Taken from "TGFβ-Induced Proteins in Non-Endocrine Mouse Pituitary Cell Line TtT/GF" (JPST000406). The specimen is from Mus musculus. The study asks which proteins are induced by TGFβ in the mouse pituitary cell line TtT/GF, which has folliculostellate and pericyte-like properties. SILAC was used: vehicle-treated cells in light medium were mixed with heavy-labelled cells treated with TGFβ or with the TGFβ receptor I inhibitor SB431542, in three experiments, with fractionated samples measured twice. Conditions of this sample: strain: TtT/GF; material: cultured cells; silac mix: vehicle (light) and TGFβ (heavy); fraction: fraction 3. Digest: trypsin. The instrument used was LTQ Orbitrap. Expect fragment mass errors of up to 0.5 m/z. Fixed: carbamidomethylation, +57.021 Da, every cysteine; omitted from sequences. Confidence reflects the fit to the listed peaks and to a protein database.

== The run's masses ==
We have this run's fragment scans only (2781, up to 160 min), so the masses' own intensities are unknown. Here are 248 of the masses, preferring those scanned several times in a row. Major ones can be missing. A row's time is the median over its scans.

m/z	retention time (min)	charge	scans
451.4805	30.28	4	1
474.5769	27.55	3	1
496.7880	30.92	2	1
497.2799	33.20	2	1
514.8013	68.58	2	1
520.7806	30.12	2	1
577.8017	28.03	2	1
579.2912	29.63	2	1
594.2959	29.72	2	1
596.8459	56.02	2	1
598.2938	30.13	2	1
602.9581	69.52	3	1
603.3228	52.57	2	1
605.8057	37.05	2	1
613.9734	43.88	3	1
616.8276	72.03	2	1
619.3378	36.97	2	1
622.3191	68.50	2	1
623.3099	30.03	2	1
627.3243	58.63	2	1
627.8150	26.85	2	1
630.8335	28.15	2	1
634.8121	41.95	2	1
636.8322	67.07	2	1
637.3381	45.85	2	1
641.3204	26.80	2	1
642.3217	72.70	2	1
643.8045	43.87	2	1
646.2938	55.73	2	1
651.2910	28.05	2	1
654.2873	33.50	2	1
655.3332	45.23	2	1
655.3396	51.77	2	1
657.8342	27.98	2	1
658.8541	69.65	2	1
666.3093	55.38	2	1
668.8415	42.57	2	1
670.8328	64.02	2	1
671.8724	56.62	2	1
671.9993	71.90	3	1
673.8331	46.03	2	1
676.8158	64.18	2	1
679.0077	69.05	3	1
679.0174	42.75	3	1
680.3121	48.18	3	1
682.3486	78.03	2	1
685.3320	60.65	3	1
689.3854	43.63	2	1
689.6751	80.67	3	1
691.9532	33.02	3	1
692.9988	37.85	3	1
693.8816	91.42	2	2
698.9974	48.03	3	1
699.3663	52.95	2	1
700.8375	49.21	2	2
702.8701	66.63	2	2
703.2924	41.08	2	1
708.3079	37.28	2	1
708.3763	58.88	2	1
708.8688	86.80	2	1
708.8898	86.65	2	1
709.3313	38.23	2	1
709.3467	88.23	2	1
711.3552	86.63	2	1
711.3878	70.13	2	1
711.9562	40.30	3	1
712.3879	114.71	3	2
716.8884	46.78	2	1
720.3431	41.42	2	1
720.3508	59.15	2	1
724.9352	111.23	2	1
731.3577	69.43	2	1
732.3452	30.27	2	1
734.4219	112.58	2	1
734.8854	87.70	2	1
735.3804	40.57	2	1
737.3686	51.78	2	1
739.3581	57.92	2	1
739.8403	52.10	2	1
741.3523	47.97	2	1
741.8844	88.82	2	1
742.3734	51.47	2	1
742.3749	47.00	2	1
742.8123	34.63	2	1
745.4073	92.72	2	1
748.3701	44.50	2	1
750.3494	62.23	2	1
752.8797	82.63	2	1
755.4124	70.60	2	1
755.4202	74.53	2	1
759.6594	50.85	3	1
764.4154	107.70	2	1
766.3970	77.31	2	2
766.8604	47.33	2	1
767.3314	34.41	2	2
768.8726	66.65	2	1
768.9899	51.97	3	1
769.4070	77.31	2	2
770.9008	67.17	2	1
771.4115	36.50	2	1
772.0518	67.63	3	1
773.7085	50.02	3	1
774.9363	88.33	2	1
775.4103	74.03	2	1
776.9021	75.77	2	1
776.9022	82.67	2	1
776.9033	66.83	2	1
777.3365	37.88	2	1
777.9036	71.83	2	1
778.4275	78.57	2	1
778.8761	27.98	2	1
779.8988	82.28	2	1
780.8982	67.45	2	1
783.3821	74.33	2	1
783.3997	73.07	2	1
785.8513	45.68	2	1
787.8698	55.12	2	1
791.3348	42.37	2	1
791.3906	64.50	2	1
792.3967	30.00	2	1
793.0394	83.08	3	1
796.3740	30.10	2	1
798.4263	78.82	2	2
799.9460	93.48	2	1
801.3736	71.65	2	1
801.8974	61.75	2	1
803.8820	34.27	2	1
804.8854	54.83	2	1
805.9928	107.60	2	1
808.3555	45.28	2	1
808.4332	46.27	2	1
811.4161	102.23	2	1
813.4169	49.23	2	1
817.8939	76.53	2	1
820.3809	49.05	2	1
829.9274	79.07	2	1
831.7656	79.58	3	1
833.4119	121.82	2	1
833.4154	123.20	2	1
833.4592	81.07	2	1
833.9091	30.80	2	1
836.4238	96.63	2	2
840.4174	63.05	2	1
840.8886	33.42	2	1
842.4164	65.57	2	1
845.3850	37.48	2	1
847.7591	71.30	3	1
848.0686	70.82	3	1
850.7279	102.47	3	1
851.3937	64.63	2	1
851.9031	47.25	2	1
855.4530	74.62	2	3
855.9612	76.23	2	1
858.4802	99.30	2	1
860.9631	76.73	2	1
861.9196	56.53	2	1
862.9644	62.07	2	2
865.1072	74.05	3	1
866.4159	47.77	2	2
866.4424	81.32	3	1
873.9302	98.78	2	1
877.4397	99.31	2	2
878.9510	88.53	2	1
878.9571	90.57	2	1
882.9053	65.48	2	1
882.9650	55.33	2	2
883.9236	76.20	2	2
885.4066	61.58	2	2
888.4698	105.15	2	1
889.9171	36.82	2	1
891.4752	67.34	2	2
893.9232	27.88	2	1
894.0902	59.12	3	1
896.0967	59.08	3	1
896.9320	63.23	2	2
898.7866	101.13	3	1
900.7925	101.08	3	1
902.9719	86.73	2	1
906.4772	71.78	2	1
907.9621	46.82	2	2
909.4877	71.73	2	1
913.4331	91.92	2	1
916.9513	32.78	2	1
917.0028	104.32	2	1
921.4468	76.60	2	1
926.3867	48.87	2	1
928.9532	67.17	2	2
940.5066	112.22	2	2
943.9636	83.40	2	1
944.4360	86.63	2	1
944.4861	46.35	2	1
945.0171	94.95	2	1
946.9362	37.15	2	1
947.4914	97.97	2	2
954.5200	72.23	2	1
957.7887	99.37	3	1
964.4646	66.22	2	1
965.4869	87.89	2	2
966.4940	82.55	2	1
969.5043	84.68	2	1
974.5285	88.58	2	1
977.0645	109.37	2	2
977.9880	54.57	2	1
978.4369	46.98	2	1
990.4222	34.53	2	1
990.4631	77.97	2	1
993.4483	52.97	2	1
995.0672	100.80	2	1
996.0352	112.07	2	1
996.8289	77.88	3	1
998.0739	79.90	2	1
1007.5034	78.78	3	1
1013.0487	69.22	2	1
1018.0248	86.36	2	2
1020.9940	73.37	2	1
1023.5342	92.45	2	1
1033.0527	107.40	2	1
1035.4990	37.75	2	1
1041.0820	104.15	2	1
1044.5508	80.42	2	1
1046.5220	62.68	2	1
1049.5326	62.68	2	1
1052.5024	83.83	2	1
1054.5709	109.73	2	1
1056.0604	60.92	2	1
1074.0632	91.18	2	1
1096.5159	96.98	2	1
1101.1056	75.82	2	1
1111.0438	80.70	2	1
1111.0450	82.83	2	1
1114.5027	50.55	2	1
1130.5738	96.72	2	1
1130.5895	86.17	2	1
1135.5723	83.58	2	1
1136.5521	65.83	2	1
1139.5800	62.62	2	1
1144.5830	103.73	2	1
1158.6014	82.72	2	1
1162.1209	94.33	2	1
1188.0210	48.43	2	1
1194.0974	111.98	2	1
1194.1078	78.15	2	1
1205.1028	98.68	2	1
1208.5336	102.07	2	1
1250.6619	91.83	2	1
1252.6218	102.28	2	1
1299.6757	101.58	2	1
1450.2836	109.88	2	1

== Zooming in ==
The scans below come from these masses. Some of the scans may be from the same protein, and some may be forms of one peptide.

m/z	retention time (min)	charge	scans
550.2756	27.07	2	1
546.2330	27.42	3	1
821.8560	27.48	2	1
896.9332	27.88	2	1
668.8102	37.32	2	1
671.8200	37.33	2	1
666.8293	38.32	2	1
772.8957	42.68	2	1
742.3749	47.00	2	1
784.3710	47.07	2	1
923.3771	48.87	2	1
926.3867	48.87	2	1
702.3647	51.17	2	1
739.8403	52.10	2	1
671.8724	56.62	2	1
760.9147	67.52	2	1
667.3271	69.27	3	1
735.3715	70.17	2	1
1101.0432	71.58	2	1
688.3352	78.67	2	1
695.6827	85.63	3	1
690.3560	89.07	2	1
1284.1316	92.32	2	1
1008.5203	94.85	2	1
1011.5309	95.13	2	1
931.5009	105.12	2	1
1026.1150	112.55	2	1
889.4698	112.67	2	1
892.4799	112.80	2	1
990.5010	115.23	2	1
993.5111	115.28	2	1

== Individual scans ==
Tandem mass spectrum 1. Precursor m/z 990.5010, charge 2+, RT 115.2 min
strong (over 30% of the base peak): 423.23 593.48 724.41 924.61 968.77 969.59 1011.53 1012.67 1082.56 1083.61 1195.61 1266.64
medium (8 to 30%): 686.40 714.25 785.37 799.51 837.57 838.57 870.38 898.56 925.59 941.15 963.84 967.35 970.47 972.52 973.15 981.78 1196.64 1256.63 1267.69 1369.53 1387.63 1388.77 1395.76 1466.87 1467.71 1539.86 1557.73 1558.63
Matches:
* VPSTEAEALASSLMGLFEK, probability 0.99
Protein: Rab GDP dissociation inhibitor beta (Gdi2, Q61598)
Matched peaks:
423.23	y3
593.48	y5
686.40	a7
714.25	b7
724.41	y6
785.37	b8
837.57	y7
838.57	y7 isotope
898.56	b9
924.61	y8
925.59	y8 isotope
941.15	y18++
981.78	precursor-H2O++
1011.53	y9
1012.67	y9 isotope
1082.56	y10
1083.61	y10 isotope
1195.61	y11
1196.64	y11 isotope
1256.63	b13
1266.64	y12
1267.69	y12 isotope
1387.63	b14
1388.77	b14 isotope
1395.76	y13
1466.87	y14
1467.71	y14 isotope
1539.86	b16-H2O
1557.73	b16
1558.63	b16 isotope

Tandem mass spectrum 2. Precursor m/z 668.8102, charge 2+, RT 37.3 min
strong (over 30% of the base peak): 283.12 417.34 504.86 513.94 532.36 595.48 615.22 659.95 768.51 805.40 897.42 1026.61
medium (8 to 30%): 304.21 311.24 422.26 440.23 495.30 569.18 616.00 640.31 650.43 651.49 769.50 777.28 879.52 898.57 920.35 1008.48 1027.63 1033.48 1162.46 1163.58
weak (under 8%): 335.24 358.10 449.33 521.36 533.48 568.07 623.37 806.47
Matches:
* FYEEVHDLER, probability 0.99
Protein: Nucleosome assembly protein 1-like 4 (Nap1l4, Q78ZA7) (or a close relative)
Matched peaks:
283.12	a2
304.21	y2
311.24	b2
335.24	y5++
417.34	y3
422.26	b3-H2O
440.23	b3
449.33	y7++
513.94	y8++
532.36	y4
533.48	y4 isotope
569.18	b4
595.48	y9++
640.31	a5
650.43	b5-H2O
659.95	precursor-H2O++
768.51	y6
769.50	y6 isotope
805.40	b6
806.47	b6 isotope
879.52	y7-H2O
897.42	y7
898.57	y7 isotope
920.35	b7
1008.48	y8-H2O
1026.61	y8
1027.63	y8 isotope
1033.48	b8
1162.46	b9
1163.58	b9 isotope

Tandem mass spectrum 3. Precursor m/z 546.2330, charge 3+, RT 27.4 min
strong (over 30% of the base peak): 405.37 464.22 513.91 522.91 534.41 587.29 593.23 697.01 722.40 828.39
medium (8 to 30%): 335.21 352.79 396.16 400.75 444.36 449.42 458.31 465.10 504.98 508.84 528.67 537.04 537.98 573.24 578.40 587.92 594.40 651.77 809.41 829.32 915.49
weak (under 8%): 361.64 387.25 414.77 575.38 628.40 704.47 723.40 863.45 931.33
Matches:
* IIHEDGYSEEECR, probability 0.90
Protein: Guanine nucleotide-binding protein G(i) subunit alpha-2 (Gnai2, P08752)
Matched peaks:
335.21	y2
361.64	y5++
396.16	y6-H2O++
405.37	y6++
414.77	b7++
449.42	b8-H2O++
458.31	b8++
464.22	y3
465.10	y3 isotope
508.84	y12+++
513.91	b9-H2O++
522.91	b9++
575.38	y4-H2O
578.40	b10-H2O++
587.29	b10++
593.23	y4
594.40	y4 isotope
628.40	y10-H2O++
651.77	b11++
722.40	y5
723.40	y5 isotope
809.41	y6
828.39	b7
829.32	b7 isotope
915.49	b8

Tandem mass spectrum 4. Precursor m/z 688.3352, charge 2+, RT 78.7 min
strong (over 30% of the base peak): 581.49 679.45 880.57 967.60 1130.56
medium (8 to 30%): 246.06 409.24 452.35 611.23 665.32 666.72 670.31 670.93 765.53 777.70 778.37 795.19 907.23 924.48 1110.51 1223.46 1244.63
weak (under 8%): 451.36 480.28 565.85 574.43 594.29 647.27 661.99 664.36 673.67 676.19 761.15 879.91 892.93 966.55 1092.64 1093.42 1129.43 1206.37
Matches:
* MNYSDAIEWLK[Label:13C(6)], probability 0.99
Protein: Asparagine--tRNA ligase, cytoplasmic (Nars1, Q8BP47)
Matched peaks:
246.06	b2
409.24	b3
452.35	y3
565.85	y9++
581.49	y4
594.29	b5-NH3
611.23	b5
664.36	b6-H2O
665.32	b6-NH3
679.45	precursor-H2O++
765.53	y6
778.37	b7-NH3
880.57	y7
924.48	b8
967.60	y8
1092.64	b9-H2O
1093.42	b9-NH3
1110.51	b9
1130.56	y9
1223.46	b10
1244.63	y10

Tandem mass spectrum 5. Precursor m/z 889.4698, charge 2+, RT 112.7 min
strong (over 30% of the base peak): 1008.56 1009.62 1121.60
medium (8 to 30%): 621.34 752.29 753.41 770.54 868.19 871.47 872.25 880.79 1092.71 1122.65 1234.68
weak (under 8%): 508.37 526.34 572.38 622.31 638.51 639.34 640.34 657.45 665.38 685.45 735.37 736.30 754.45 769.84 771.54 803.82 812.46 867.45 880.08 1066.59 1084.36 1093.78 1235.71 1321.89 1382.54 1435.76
Matches:
* ENVNSLLPVFEEFLK, probability 0.99
Protein: Stalled ribosome sensor GCN1 (Gcn1, E9PVA8)
Matched peaks:
526.34	b5-H2O
639.34	b6-H2O
640.34	b6-NH3
657.45	b6
665.38	y5
752.29	b7-H2O
753.41	b7-NH3
754.45	b7-NH3 isotope
770.54	b7
771.54	b7 isotope
812.46	y6
867.45	b8
880.79	precursor-H2O++
1008.56	y8
1009.62	y8 isotope
1121.60	y9
1122.65	y9 isotope
1234.68	y10
1235.71	y10 isotope
1321.89	y11
1435.76	y12

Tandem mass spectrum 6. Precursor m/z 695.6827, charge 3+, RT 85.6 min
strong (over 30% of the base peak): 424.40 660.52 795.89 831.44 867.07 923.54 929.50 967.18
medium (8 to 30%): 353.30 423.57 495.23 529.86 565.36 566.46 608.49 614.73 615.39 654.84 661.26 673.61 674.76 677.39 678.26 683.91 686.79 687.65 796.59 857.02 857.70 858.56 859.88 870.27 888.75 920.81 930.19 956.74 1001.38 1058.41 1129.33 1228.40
Matches:
* NINADEAAAMGAVYQAAALSK[Label:13C(6)], probability 0.99
Protein: Hypoxia up-regulated protein 1 (Hyou1, Q9JKR6)
Matched peaks:
353.30	y3
424.40	y4
495.23	y5
529.86	b11++
565.36	b12++
608.49	y12++
614.73	b13++
677.39	y7-NH3
795.89	b16++
831.44	b17++
857.70	y8 or b18-H2O++
867.07	b18++
870.27	b9
923.54	b19++
929.50	y19++
956.74	y9
967.18	b20++
1001.38	b10
1058.41	b11
1129.33	b12
1228.40	b13

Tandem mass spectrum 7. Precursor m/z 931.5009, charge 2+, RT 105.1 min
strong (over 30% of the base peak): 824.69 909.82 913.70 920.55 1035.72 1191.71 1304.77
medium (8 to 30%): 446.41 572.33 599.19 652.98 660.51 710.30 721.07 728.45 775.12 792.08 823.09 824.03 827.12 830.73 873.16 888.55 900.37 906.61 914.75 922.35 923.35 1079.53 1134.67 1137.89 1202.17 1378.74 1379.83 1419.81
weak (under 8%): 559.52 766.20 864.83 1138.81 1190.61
Matches:
* VDVEDLGVDFLTIVGHK[Label:13C(6)], probability 0.99
Protein: Selenocysteine lyase (Scly, Q9JLI6)
Matched peaks:
446.41	y4
559.52	y5
652.98	y12++
660.51	y6
710.30	b7-H2O
728.45	b7
766.20	y14-H2O++
775.12	y14++
824.69	y15++
873.16	y16-H2O++
920.55	y8
922.35	precursor-H2O++
1035.72	y9
1134.67	y10
1191.71	y11
1304.77	y12
1419.81	y13

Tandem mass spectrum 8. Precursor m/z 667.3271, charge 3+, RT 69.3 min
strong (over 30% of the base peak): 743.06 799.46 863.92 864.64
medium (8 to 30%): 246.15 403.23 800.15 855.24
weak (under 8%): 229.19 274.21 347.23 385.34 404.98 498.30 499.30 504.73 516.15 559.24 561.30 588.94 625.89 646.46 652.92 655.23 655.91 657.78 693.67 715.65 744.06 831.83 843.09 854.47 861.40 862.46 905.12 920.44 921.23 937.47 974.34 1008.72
Matches:
* CLELFSELAEDK[Label:13C(6)]ENYK[Label:13C(6)], probability 0.99
Protein: Heat shock protein HSP 90-beta (Hsp90ab1, P11499)
Matched peaks:
246.15	a2
274.21	b2
403.23	b3
404.98	y6++
504.73	y8++
561.30	y9++
625.89	y10++
743.06	y12++
799.46	y13++
855.24	y14-H2O++
861.40	b7-H2O
863.92	y14++
937.47	y7
1008.72	y8

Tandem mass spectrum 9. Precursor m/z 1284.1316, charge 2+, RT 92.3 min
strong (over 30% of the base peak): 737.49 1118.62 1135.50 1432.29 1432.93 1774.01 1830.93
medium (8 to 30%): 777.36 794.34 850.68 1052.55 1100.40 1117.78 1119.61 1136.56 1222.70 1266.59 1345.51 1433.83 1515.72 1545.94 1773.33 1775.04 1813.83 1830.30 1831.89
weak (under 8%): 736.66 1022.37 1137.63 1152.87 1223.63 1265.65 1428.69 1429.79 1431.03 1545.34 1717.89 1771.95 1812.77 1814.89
Matches:
* VYCENQPMLPIGLSDIPGEAMVK[Label:13C(6)], probability 0.90
Protein: Casein kinase II subunit beta (Csnk2b, P67871)
Matched peaks:
737.49	y7
777.36	b6-NH3
794.34	b6
850.68	y8
1022.37	b8
1052.55	y10
1118.62	b9-NH3
1119.61	b9-NH3 isotope
1135.50	b9
1136.56	b9 isotope
1222.70	y12
1223.63	y12 isotope
1432.93	y14
1433.83	y14 isotope
1515.72	b13
1545.94	y15
1717.89	b15
1774.01	y17
1775.04	y17 isotope
1812.77	b16-H2O
1813.83	b16-NH3
1814.89	b16-NH3 isotope
1830.93	b16
1831.89	b16 isotope

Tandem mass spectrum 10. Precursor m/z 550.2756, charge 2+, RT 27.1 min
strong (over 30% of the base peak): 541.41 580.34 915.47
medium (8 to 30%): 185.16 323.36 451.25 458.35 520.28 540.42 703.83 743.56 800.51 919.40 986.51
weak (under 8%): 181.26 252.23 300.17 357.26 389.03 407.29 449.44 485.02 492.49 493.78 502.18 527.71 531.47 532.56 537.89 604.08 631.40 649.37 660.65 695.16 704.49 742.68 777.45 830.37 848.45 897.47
Matches:
* IADGYEQAAR[Label:13C(6)], probability 0.99
Protein: T-complex protein 1 subunit epsilon (Cct5, P80316)
Matched peaks:
181.26	y1
185.16	b2
252.23	y2
300.17	b3
323.36	y3
357.26	b4
451.25	y4
458.35	y8++
493.78	y9++
520.28	b5
541.41	precursor-H2O++
580.34	y5
631.40	b6-H2O
649.37	b6
743.56	y6
777.45	b7
800.51	y7
830.37	b8-H2O
848.45	b8
897.47	y8-H2O
915.47	y8
919.40	b9
986.51	y9

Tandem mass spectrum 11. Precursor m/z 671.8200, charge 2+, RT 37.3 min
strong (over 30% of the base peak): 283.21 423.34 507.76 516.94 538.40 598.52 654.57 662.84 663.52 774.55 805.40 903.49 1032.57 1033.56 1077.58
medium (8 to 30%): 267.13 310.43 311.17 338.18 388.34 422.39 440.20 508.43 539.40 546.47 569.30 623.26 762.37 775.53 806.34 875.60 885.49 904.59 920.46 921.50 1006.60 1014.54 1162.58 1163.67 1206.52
Compared with scan 2, this peptide measures about 6.02 Da heavier. The peaks in common include scan 2's b2, b3, b4, b6, b7 and b9. Moved by the same mass, divided by the ion's charge: that scan's y2 to 310.43, y3 to 423.34, y4 to 538.40, y5++ to 338.18, y6 to 774.55.
Matches:
* FYEEVHDLER[Label:13C(6)], probability 0.99
Protein: Nucleosome assembly protein 1-like 4 (Nap1l4, Q78ZA7) (or a close relative)
Matched peaks:
283.21	a2
310.43	y2
311.17	b2
338.18	y5++
422.39	b3-H2O
423.34	y3
440.20	b3
516.94	y8++
538.40	y4
539.40	y4 isotope
569.30	b4
598.52	y9++
662.84	precursor-H2O++
774.55	y6
775.53	y6 isotope
805.40	b6
806.34	b6 isotope
885.49	y7-H2O
903.49	y7
904.59	y7 isotope
920.46	b7
921.50	b7 isotope
1014.54	y8-H2O
1032.57	y8
1162.58	b9
1163.67	b9 isotope

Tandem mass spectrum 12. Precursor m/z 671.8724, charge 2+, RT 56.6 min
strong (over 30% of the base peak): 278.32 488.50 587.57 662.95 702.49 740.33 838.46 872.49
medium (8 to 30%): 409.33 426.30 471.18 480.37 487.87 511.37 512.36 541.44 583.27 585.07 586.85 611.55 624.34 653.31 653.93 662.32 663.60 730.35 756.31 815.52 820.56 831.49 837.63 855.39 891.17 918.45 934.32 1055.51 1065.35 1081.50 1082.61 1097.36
Matches:
* IGGNEGIDVPIPR[Label:13C(6)], probability 0.99
Protein: Far upstream element-binding protein 1 (Fubp1, Q91WJ8)
Matched peaks:
278.32	y2
471.18	b5
488.50	y4
511.37	b6-NH3
586.85	y11++
587.57	y5
624.34	b7-NH3
662.95	precursor-H2O++
702.49	y6
756.31	b8
815.52	y7
838.46	b9-NH3
855.39	b9
872.49	y8

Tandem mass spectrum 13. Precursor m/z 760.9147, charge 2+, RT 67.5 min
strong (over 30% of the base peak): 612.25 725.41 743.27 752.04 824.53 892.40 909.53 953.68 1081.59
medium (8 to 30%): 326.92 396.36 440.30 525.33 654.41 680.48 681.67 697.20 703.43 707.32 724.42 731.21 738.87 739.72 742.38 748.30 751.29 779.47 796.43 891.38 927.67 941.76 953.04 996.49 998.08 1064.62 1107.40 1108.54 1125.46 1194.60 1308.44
Matches:
* IVNLQEVLSENEK[Label:13C(6)], probability 0.99
Protein: Structural maintenance of chromosomes protein 2 (Smc2, Q8CG48)
Matched peaks:
396.36	y3
440.30	b4
525.33	y4
612.25	y5
680.48	b6-NH3
697.20	b6
707.32	y6-H2O
725.41	y6
752.04	precursor-H2O++
779.47	b7-NH3
796.43	b7
824.53	y7
909.53	b8
953.68	y8
996.49	b9
1064.62	y9-NH3
1081.59	y9
1125.46	b10
1194.60	y10
1308.44	y11

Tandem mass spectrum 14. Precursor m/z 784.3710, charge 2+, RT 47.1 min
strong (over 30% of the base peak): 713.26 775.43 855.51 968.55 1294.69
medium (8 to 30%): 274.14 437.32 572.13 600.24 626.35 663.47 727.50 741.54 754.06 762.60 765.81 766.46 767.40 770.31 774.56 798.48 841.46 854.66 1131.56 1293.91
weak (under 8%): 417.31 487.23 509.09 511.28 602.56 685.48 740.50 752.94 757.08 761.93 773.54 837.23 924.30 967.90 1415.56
Matches:
* LCYYIGATDDAATK[Label:13C(6)], probability 0.99
Protein: Mesencephalic astrocyte-derived neurotrophic factor (Manf, Q9CXI5)
Matched peaks:
274.14	b2
437.32	b3
511.28	y5
600.24	b4
626.35	y6
685.48	a5
713.26	b5
727.50	y7
770.31	b6
775.43	precursor-H2O++
798.48	y8
841.46	b7
855.51	y9
968.55	y10
1131.56	y11
1294.69	y12
1415.56	b13

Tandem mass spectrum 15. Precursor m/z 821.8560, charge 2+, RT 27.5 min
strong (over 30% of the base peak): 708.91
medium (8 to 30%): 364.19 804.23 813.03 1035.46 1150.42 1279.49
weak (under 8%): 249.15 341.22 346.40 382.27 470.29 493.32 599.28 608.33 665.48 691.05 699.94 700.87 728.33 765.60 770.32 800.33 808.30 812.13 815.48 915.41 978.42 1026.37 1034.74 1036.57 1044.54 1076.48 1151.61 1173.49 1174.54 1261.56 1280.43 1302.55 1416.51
Against scan 3, the neutral mass is about 6.02 Da heavier. The peaks in common include that scan's b8. Moved by the same mass: that scan's y2 to 341.22, y3 to 470.29, y4 to 599.28, y5 to 728.33, y6 to 815.48.
Matches:
* IIHEDGYSEEECR[Label:13C(6)], probability 0.99
Protein: Guanine nucleotide-binding protein G(i) subunit alpha-2 (Gnai2, P08752)
Matched peaks:
341.22	y2
364.19	b3
470.29	y3
493.32	b4
599.28	y4
608.33	b5
699.94	y11-H2O++
708.91	y11++
728.33	y5
765.60	y12++
813.03	precursor-H2O++
815.48	y6
915.41	b8
978.42	y7
1035.46	y8
1036.57	y8 isotope
1044.54	b9
1150.42	y9
1151.61	y9 isotope
1173.49	b10
1174.54	b10 isotope
1261.56	y10-H2O
1279.49	y10
1280.43	y10 isotope
1302.55	b11
1416.51	y11

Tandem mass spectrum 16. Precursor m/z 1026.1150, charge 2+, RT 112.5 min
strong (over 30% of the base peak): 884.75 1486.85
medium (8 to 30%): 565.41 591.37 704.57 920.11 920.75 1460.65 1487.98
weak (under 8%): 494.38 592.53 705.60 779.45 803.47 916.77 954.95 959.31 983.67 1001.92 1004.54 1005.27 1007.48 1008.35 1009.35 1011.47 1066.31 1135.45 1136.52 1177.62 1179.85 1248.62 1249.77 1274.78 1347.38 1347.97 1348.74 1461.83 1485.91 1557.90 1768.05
Matches:
* LVAPLAPDMQVLVIPLLDK[Label:13C(6)], probability 0.99
Protein: cGMP-dependent 3',5'-cyclic phosphodiesterase (Pde2a, Q922S4)
Matched peaks:
565.41	b6
591.37	y5
592.53	y5 isotope
704.57	y6
705.60	y6 isotope
779.45	y14++
803.47	y7
884.75	y16++
916.77	y8
920.11	y17++
1135.45	b11
1248.62	b12
1249.77	b12 isotope
1274.78	y11
1347.97	b13
1460.65	b14
1461.83	b14 isotope
1486.85	y13
1487.98	y13 isotope
1768.05	y16

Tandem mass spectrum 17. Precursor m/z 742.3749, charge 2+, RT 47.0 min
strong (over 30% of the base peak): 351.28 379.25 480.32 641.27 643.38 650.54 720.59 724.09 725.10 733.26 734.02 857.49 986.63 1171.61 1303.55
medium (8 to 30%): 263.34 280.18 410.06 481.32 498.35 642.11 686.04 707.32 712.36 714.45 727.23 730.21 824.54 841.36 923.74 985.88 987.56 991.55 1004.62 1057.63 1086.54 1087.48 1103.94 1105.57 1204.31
Matches:
* LAQNAEDVYEAVR[Label:13C(6)], probability 0.99
Protein: Serine protease HTRA2, mitochondrial (Htra2, Q9JIY5)
Matched peaks:
280.18	y2
351.28	y3
480.32	y4
498.35	b5
643.38	y5
650.54	y11++
686.04	y12++
733.26	precursor-H2O++
841.36	b8
857.49	y7
986.63	y8
987.56	y8 isotope
1004.62	b9
1057.63	y9
1105.57	a10
1171.61	y10
1303.55	b12

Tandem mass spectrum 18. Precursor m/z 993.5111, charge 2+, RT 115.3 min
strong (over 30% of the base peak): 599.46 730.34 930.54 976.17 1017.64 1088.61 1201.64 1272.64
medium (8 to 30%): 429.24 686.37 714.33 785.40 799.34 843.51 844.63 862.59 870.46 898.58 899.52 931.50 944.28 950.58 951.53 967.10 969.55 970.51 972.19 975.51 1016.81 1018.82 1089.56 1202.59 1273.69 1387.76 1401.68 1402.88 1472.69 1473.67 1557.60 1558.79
Against scan 1, the neutral mass is about 6.02 Da heavier. Recurring here: scan 1's b7, b8, b9, b14 and b16. Moved by the same mass: scan 1's y3 to 429.24, y5 to 599.46, y6 to 730.34, y7 to 843.51, y8 to 930.54.
Matches:
* VPSTEAEALASSLMGLFEK[Label:13C(6)], probability 0.99
Protein: Rab GDP dissociation inhibitor beta (Gdi2, Q61598)
Matched peaks:
429.24	y3
599.46	y5
686.37	a7
714.33	b7
730.34	y6
785.40	b8
843.51	y7
844.63	y7 isotope
870.46	a9
898.58	b9
899.52	b9 isotope
930.54	y8
931.50	y8 isotope
944.28	y18++
969.55	b10
970.51	b10 isotope
1017.64	y9
1018.82	y9 isotope
1088.61	y10
1089.56	y10 isotope
1201.64	y11
1202.59	y11 isotope
1272.64	y12
1273.69	y12 isotope
1387.76	b14
1401.68	y13
1472.69	y14
1473.67	y14 isotope
1557.60	b16
1558.79	b16 isotope

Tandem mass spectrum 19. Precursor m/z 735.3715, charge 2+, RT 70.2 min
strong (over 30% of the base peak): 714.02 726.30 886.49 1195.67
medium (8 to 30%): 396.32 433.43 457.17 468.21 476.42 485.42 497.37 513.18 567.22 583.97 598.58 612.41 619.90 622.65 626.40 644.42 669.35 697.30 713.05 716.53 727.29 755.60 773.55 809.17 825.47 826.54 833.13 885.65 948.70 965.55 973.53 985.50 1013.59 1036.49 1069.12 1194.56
Matches:
* CNPLVLEFTDAGK[Label:13C(6)], probability 0.99
Protein: MLV-related proviral Env polyprotein (P10404)
Matched peaks:
396.32	y4
457.17	a4
468.21	b4-NH3
485.42	b4
497.37	y5
567.22	b5-NH3
598.58	y11++
626.40	y6-H2O
644.42	y6
697.30	b6
726.30	precursor-H2O++
773.55	y7
826.54	b7
886.49	y8
973.53	b8
985.50	y9
1195.67	y11

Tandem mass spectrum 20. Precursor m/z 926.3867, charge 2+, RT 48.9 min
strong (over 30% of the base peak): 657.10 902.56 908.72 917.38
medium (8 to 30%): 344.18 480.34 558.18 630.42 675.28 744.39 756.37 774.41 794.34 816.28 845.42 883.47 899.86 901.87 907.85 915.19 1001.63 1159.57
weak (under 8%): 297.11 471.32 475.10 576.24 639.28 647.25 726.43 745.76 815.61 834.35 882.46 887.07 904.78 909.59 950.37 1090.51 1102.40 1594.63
Matches:
* QEDCCGTVGTSWGFNK[Label:13C(6)], probability 0.99
Protein: Latent-transforming growth factor beta-binding protein 1 (Ltbp1, Q8CG19)
Matched peaks:
471.32	y4
639.28	y5-H2O
675.28	b5-H2O
726.43	y6-H2O
744.39	y6
834.35	b7-NH3
845.42	y7
902.56	y8
917.38	precursor-H2O++
950.37	b8
1001.63	y9
1090.51	b10-H2O
1159.57	y11
1594.63	y14

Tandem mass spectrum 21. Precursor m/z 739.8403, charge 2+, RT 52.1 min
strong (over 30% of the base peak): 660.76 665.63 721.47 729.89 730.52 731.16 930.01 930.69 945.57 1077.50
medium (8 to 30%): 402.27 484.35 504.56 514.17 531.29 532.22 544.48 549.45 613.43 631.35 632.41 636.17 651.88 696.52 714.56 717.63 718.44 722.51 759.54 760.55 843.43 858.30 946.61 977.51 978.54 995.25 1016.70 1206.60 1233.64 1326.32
Matches:
* SANEFSETESMLK[Label:13C(6)], probability 0.99
Protein: Leukotriene A-4 hydrolase (Lta4h, P24527)
Matched peaks:
402.27	b4
484.35	y4
531.29	b5-H2O
532.22	b5-NH3
549.45	b5
613.43	y5
636.17	b6
660.76	y11++
696.52	y12++ or y6-H2O
714.56	y6
730.52	precursor-H2O++
843.43	y7
930.69	y8
977.51	b9-H2O
978.54	b9-NH3
995.25	b9
1077.50	y9
1206.60	y10

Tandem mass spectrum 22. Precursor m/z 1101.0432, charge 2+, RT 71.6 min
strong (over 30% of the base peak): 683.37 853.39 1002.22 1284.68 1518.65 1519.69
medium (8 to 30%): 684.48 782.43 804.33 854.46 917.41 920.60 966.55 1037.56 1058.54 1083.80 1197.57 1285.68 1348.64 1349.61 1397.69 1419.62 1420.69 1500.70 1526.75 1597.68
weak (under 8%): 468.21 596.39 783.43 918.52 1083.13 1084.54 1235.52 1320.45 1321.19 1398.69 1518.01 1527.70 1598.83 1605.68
Matches:
* VVYGGGAAEISCALAVSQEADK[Label:13C(6)], probability 0.99
Protein: T-complex protein 1 subunit epsilon (Cct5, P80316)
Matched peaks:
468.21	y4
596.39	y5
683.37	y6
684.48	y6 isotope
782.43	y7
783.43	y7 isotope
804.33	b9
853.39	y8
854.46	y8 isotope
917.41	b10
918.52	b10 isotope
920.60	y19++
966.55	y9
1002.22	y20++
1037.56	y10
1197.57	y11
1235.52	b13
1284.68	y12
1285.68	y12 isotope
1348.64	b14
1349.61	b14 isotope
1397.69	y13
1398.69	y13 isotope
1419.62	b15
1420.69	b15 isotope
1500.70	b16-H2O
1518.65	b16
1519.69	b16 isotope
1526.75	y14
1527.70	y14 isotope
1597.68	y15
1598.83	y15 isotope
1605.68	b17

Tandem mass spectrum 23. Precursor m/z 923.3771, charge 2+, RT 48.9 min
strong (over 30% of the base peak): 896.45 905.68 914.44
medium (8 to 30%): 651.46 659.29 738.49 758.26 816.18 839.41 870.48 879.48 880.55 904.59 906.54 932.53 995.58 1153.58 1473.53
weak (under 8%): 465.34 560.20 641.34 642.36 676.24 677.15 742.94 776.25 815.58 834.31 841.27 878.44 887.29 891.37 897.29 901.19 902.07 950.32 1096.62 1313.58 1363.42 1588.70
Compared with scan 20, this peptide measures about 6.02 Da lighter. Recurring here: that scan's b8. Moved by the same mass: that scan's y4 to 465.34, y6 to 738.49, y7 to 839.41, y8 to 896.45, y9 to 995.58.
Matches:
* QEDCCGTVGTSWGFNK, probability 0.99
Protein: Latent-transforming growth factor beta-binding protein 1 (Ltbp1, Q8CG19)
Matched peaks:
465.34	y4
651.46	y5
676.24	b5-NH3
738.49	y6
834.31	b7-NH3
839.41	y7
878.44	y8-H2O
879.48	y8-NH3
896.45	y8
897.29	y8 isotope
914.44	precursor-H2O++
950.32	b8
995.58	y9
1096.62	y10
1153.58	y11
1313.58	y12
1363.42	b12-H2O
1473.53	y13
1588.70	y14

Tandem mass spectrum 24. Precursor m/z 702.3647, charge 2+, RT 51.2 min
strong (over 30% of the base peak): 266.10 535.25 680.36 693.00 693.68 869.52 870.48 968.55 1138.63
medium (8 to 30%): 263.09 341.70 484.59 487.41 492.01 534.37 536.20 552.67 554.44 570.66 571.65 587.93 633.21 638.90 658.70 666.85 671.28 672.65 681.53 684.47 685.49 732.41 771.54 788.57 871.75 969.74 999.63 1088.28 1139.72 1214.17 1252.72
Matches:
* DFAAEVVHPGDLK[Label:13C(6)], probability 0.99
Protein: Tyrosine--tRNA ligase, cytoplasmic (Yars1, Q91WQ3)
Matched peaks:
263.09	b2
266.10	y2
534.37	b5
535.25	y5
536.20	y5 isotope
633.21	b6
672.65	y6
693.00	precursor-H2O++
732.41	b7
771.54	y7
869.52	b8
999.63	y9
1138.63	b11
1139.72	b11 isotope

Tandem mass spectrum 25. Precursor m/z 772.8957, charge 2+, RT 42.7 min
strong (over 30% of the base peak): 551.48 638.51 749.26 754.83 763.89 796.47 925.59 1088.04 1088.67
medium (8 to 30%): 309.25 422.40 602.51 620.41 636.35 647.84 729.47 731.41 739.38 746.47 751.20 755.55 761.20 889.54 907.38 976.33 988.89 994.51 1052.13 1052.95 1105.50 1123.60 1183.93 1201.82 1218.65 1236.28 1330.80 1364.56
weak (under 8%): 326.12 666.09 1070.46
Matches:
* ITEIYEGTSEIQR[Label:13C(6)], probability 0.99
Protein: Short-chain specific acyl-CoA dehydrogenase, mitochondrial (Acads, Q07417)
Matched peaks:
309.25	y2
326.12	b3-H2O
422.40	y3
551.48	y4
602.51	b5-H2O
620.41	b5
638.51	y5
666.09	y11++
731.41	b6-H2O
739.38	y6
749.26	b6
763.89	precursor-H2O++
796.47	y7
889.54	b8-H2O
907.38	b8
925.59	y8
994.51	b9
1070.46	y9-H2O
1088.67	y9
1105.50	b10-H2O
1123.60	b10
1201.82	y10
1218.65	b11-H2O
1330.80	y11
1364.56	b12

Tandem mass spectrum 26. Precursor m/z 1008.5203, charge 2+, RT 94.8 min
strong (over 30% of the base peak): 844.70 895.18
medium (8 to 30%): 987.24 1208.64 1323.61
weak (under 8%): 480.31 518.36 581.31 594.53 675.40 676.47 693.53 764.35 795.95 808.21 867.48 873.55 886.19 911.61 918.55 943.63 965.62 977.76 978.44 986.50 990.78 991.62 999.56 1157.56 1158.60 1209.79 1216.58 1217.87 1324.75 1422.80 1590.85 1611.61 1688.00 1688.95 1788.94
Matches:
* VQTPPAVDPAEFFVLTER, probability 0.99
Protein: Small ribosomal subunit protein mS26 (Mrps26, Q80ZS3)
Matched peaks:
518.36	y4
675.40	b7-H2O
693.53	b7
764.35	y6
844.70	y15++
886.19	y16-H2O++
895.18	y16++
911.61	y7
999.56	precursor-H2O++
1208.64	y10
1209.79	y10 isotope
1323.61	y11
1324.75	y11 isotope
1422.80	y12
1590.85	y14
1688.00	y15
1688.95	y15 isotope

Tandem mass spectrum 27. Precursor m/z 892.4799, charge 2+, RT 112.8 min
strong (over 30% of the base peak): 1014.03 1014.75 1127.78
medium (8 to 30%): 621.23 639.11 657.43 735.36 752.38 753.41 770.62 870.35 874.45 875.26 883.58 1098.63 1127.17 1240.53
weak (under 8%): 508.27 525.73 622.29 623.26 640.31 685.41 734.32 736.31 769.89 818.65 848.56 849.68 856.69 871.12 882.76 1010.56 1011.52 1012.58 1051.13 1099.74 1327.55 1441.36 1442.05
Against scan 5, this peptide measures about 6.02 Da heavier. The peaks in common include scan 5's b6 and b7. Moved by the same mass: scan 5's y6 to 818.65, y8 to 1014.75, y9 to 1127.78, y12 to 1442.05.
Matches:
* ENVNSLLPVFEEFLK[Label:13C(6)], probability 0.90
Protein: Stalled ribosome sensor GCN1 (Gcn1, E9PVA8)
Matched peaks:
621.23	y10++
657.43	b6
752.38	b7-H2O
753.41	b7-NH3
770.62	b7
818.65	y6
849.68	b8-H2O
883.58	precursor-H2O++
1014.75	y8
1127.78	y9
1442.05	y12

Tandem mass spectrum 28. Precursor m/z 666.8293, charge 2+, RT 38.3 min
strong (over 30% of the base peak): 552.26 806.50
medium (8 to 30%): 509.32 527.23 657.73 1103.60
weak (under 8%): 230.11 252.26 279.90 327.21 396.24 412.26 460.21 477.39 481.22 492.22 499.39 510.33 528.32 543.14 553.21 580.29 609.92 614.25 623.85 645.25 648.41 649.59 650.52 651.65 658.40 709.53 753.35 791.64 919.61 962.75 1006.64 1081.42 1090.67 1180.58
Matches:
* NDPSLPEPACVK[Label:13C(6)], probability 0.99
Protein: Asparagine--tRNA ligase, cytoplasmic (Nars1, Q8BP47)
Matched peaks:
509.32	b5-H2O
527.23	b5
528.32	b5 isotope
552.26	y10++
580.29	y5
657.73	precursor-H2O++
753.35	b7
806.50	y7
919.61	y8
1006.64	y9
1103.60	y10

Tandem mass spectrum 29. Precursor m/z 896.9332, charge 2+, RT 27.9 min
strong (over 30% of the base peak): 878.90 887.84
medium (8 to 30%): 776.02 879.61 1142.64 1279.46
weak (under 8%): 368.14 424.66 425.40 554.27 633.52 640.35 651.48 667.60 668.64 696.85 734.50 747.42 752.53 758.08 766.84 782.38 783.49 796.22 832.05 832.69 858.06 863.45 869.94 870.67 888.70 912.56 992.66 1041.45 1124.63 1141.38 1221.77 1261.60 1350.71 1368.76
Matches:
* ELGTLHTEETQEGSQK[Label:13C(6)], probability 0.99
Protein: UDP-glucose:glycoprotein glucosyltransferase 1 (Uggt1, Q6P5E4)
Matched peaks:
425.40	y4
554.27	y5
633.52	b6-H2O
640.35	y11++
651.48	b6
696.85	y12++
734.50	b7-H2O
747.42	y13++
752.53	b7
776.02	y14++
783.49	y7
832.69	y15++
863.45	b8-H2O
887.84	precursor-H2O++
912.56	y8
992.66	b9-H2O
1041.45	y9
1124.63	y10-H2O
1142.64	y10
1221.77	b11-H2O
1261.60	y11-H2O
1350.71	b12-H2O
1368.76	b12

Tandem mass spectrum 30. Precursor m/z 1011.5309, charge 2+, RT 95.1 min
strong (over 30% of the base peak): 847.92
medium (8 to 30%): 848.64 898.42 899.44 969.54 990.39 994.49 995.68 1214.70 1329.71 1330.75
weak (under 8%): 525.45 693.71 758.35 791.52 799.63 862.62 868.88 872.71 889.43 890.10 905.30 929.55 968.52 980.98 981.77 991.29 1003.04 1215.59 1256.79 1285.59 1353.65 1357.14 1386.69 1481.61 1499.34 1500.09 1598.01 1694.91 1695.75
Matches: unknown

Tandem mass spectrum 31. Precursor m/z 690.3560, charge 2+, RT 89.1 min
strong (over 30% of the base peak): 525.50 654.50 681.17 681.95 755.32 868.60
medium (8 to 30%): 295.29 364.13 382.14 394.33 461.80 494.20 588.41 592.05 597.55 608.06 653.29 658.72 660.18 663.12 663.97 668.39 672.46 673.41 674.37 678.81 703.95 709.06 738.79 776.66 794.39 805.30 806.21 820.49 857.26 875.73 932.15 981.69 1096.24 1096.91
Matches:
* WPDLLTEMVNR[Label:13C(6)], probability 0.99
Protein: Exportin-2 (Cse1l, Q9ERK4)
Matched peaks:
295.29	y2
394.33	y3
525.50	y4
597.55	y10++
654.50	y5
681.17	precursor-H2O++
755.32	y6
868.60	y7
981.69	y8

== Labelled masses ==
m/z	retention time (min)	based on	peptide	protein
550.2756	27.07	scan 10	IADGYEQAAR[Label:13C(6)]	Cct5
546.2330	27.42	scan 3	IIHEDGYSEEECR	Gnai2
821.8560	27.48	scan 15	IIHEDGYSEEECR[Label:13C(6)]	Gnai2
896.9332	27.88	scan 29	ELGTLHTEETQEGSQK[Label:13C(6)]	Uggt1
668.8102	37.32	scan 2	FYEEVHDLER	Nap1l4 (or a close relative)
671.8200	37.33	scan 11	FYEEVHDLER[Label:13C(6)]	Nap1l4 (or a close relative)
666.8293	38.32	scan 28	NDPSLPEPACVK[Label:13C(6)]	Nars1
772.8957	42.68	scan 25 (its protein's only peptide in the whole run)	ITEIYEGTSEIQR[Label:13C(6)]	Acads (rests on one peptide)
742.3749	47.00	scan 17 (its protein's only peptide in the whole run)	LAQNAEDVYEAVR[Label:13C(6)]	Htra2 (rests on one peptide)
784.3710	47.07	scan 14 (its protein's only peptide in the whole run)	LCYYIGATDDAATK[Label:13C(6)]	Manf (rests on one peptide)
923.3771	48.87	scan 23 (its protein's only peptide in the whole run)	QEDCCGTVGTSWGFNK	Ltbp1 (rests on one peptide)
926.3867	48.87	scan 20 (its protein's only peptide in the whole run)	QEDCCGTVGTSWGFNK[Label:13C(6)]	Ltbp1 (rests on one peptide)
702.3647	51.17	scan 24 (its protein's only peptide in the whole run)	DFAAEVVHPGDLK[Label:13C(6)]	Yars1 (rests on one peptide)
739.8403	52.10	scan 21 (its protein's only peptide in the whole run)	SANEFSETESMLK[Label:13C(6)]	Lta4h (rests on one peptide)
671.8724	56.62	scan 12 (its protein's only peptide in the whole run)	IGGNEGIDVPIPR[Label:13C(6)]	Fubp1 (rests on one peptide)
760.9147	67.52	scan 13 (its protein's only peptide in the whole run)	IVNLQEVLSENEK[Label:13C(6)]	Smc2 (rests on one peptide)
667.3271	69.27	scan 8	CLELFSELAEDK[Label:13C(6)]ENYK[Label:13C(6)]	Hsp90ab1
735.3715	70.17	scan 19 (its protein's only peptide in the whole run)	CNPLVLEFTDAGK[Label:13C(6)]	MLV-related proviral Env polyprotein (P10404) (rests on one peptide)
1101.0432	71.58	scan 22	VVYGGGAAEISCALAVSQEADK[Label:13C(6)]	Cct5
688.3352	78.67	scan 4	MNYSDAIEWLK[Label:13C(6)]	Nars1
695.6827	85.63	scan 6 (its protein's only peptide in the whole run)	NINADEAAAMGAVYQAAALSK[Label:13C(6)]	Hyou1 (rests on one peptide)
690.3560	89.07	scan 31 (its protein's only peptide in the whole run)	WPDLLTEMVNR[Label:13C(6)]	Cse1l (rests on one peptide)
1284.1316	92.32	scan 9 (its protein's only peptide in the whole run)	VYCENQPMLPIGLSDIPGEAMVK[Label:13C(6)]	Csnk2b (rests on one peptide)
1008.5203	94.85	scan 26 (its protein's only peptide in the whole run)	VQTPPAVDPAEFFVLTER	Mrps26 (rests on one peptide)
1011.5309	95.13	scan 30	unknown	-
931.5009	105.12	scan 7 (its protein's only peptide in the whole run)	VDVEDLGVDFLTIVGHK[Label:13C(6)]	Scly (rests on one peptide)
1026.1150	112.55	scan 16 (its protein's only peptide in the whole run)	LVAPLAPDMQVLVIPLLDK[Label:13C(6)]	Pde2a (rests on one peptide)
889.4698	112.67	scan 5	ENVNSLLPVFEEFLK	Gcn1
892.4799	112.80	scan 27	ENVNSLLPVFEEFLK[Label:13C(6)]	Gcn1
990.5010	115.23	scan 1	VPSTEAEALASSLMGLFEK	Gdi2
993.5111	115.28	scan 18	VPSTEAEALASSLMGLFEK[Label:13C(6)]	Gdi2

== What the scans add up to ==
- Scans 4 and 28: 2 peptides of Asparagine--tRNA ligase, cytoplasmic (Nars1, Q8BP47). These scans cover residues 116-127 and 402-412 of its 559 residues.
- Scans 10 and 22: 2 peptides of T-complex protein 1 subunit epsilon (Cct5, P80316). These scans cover residues 133-142 and 418-439 of its 541 residues.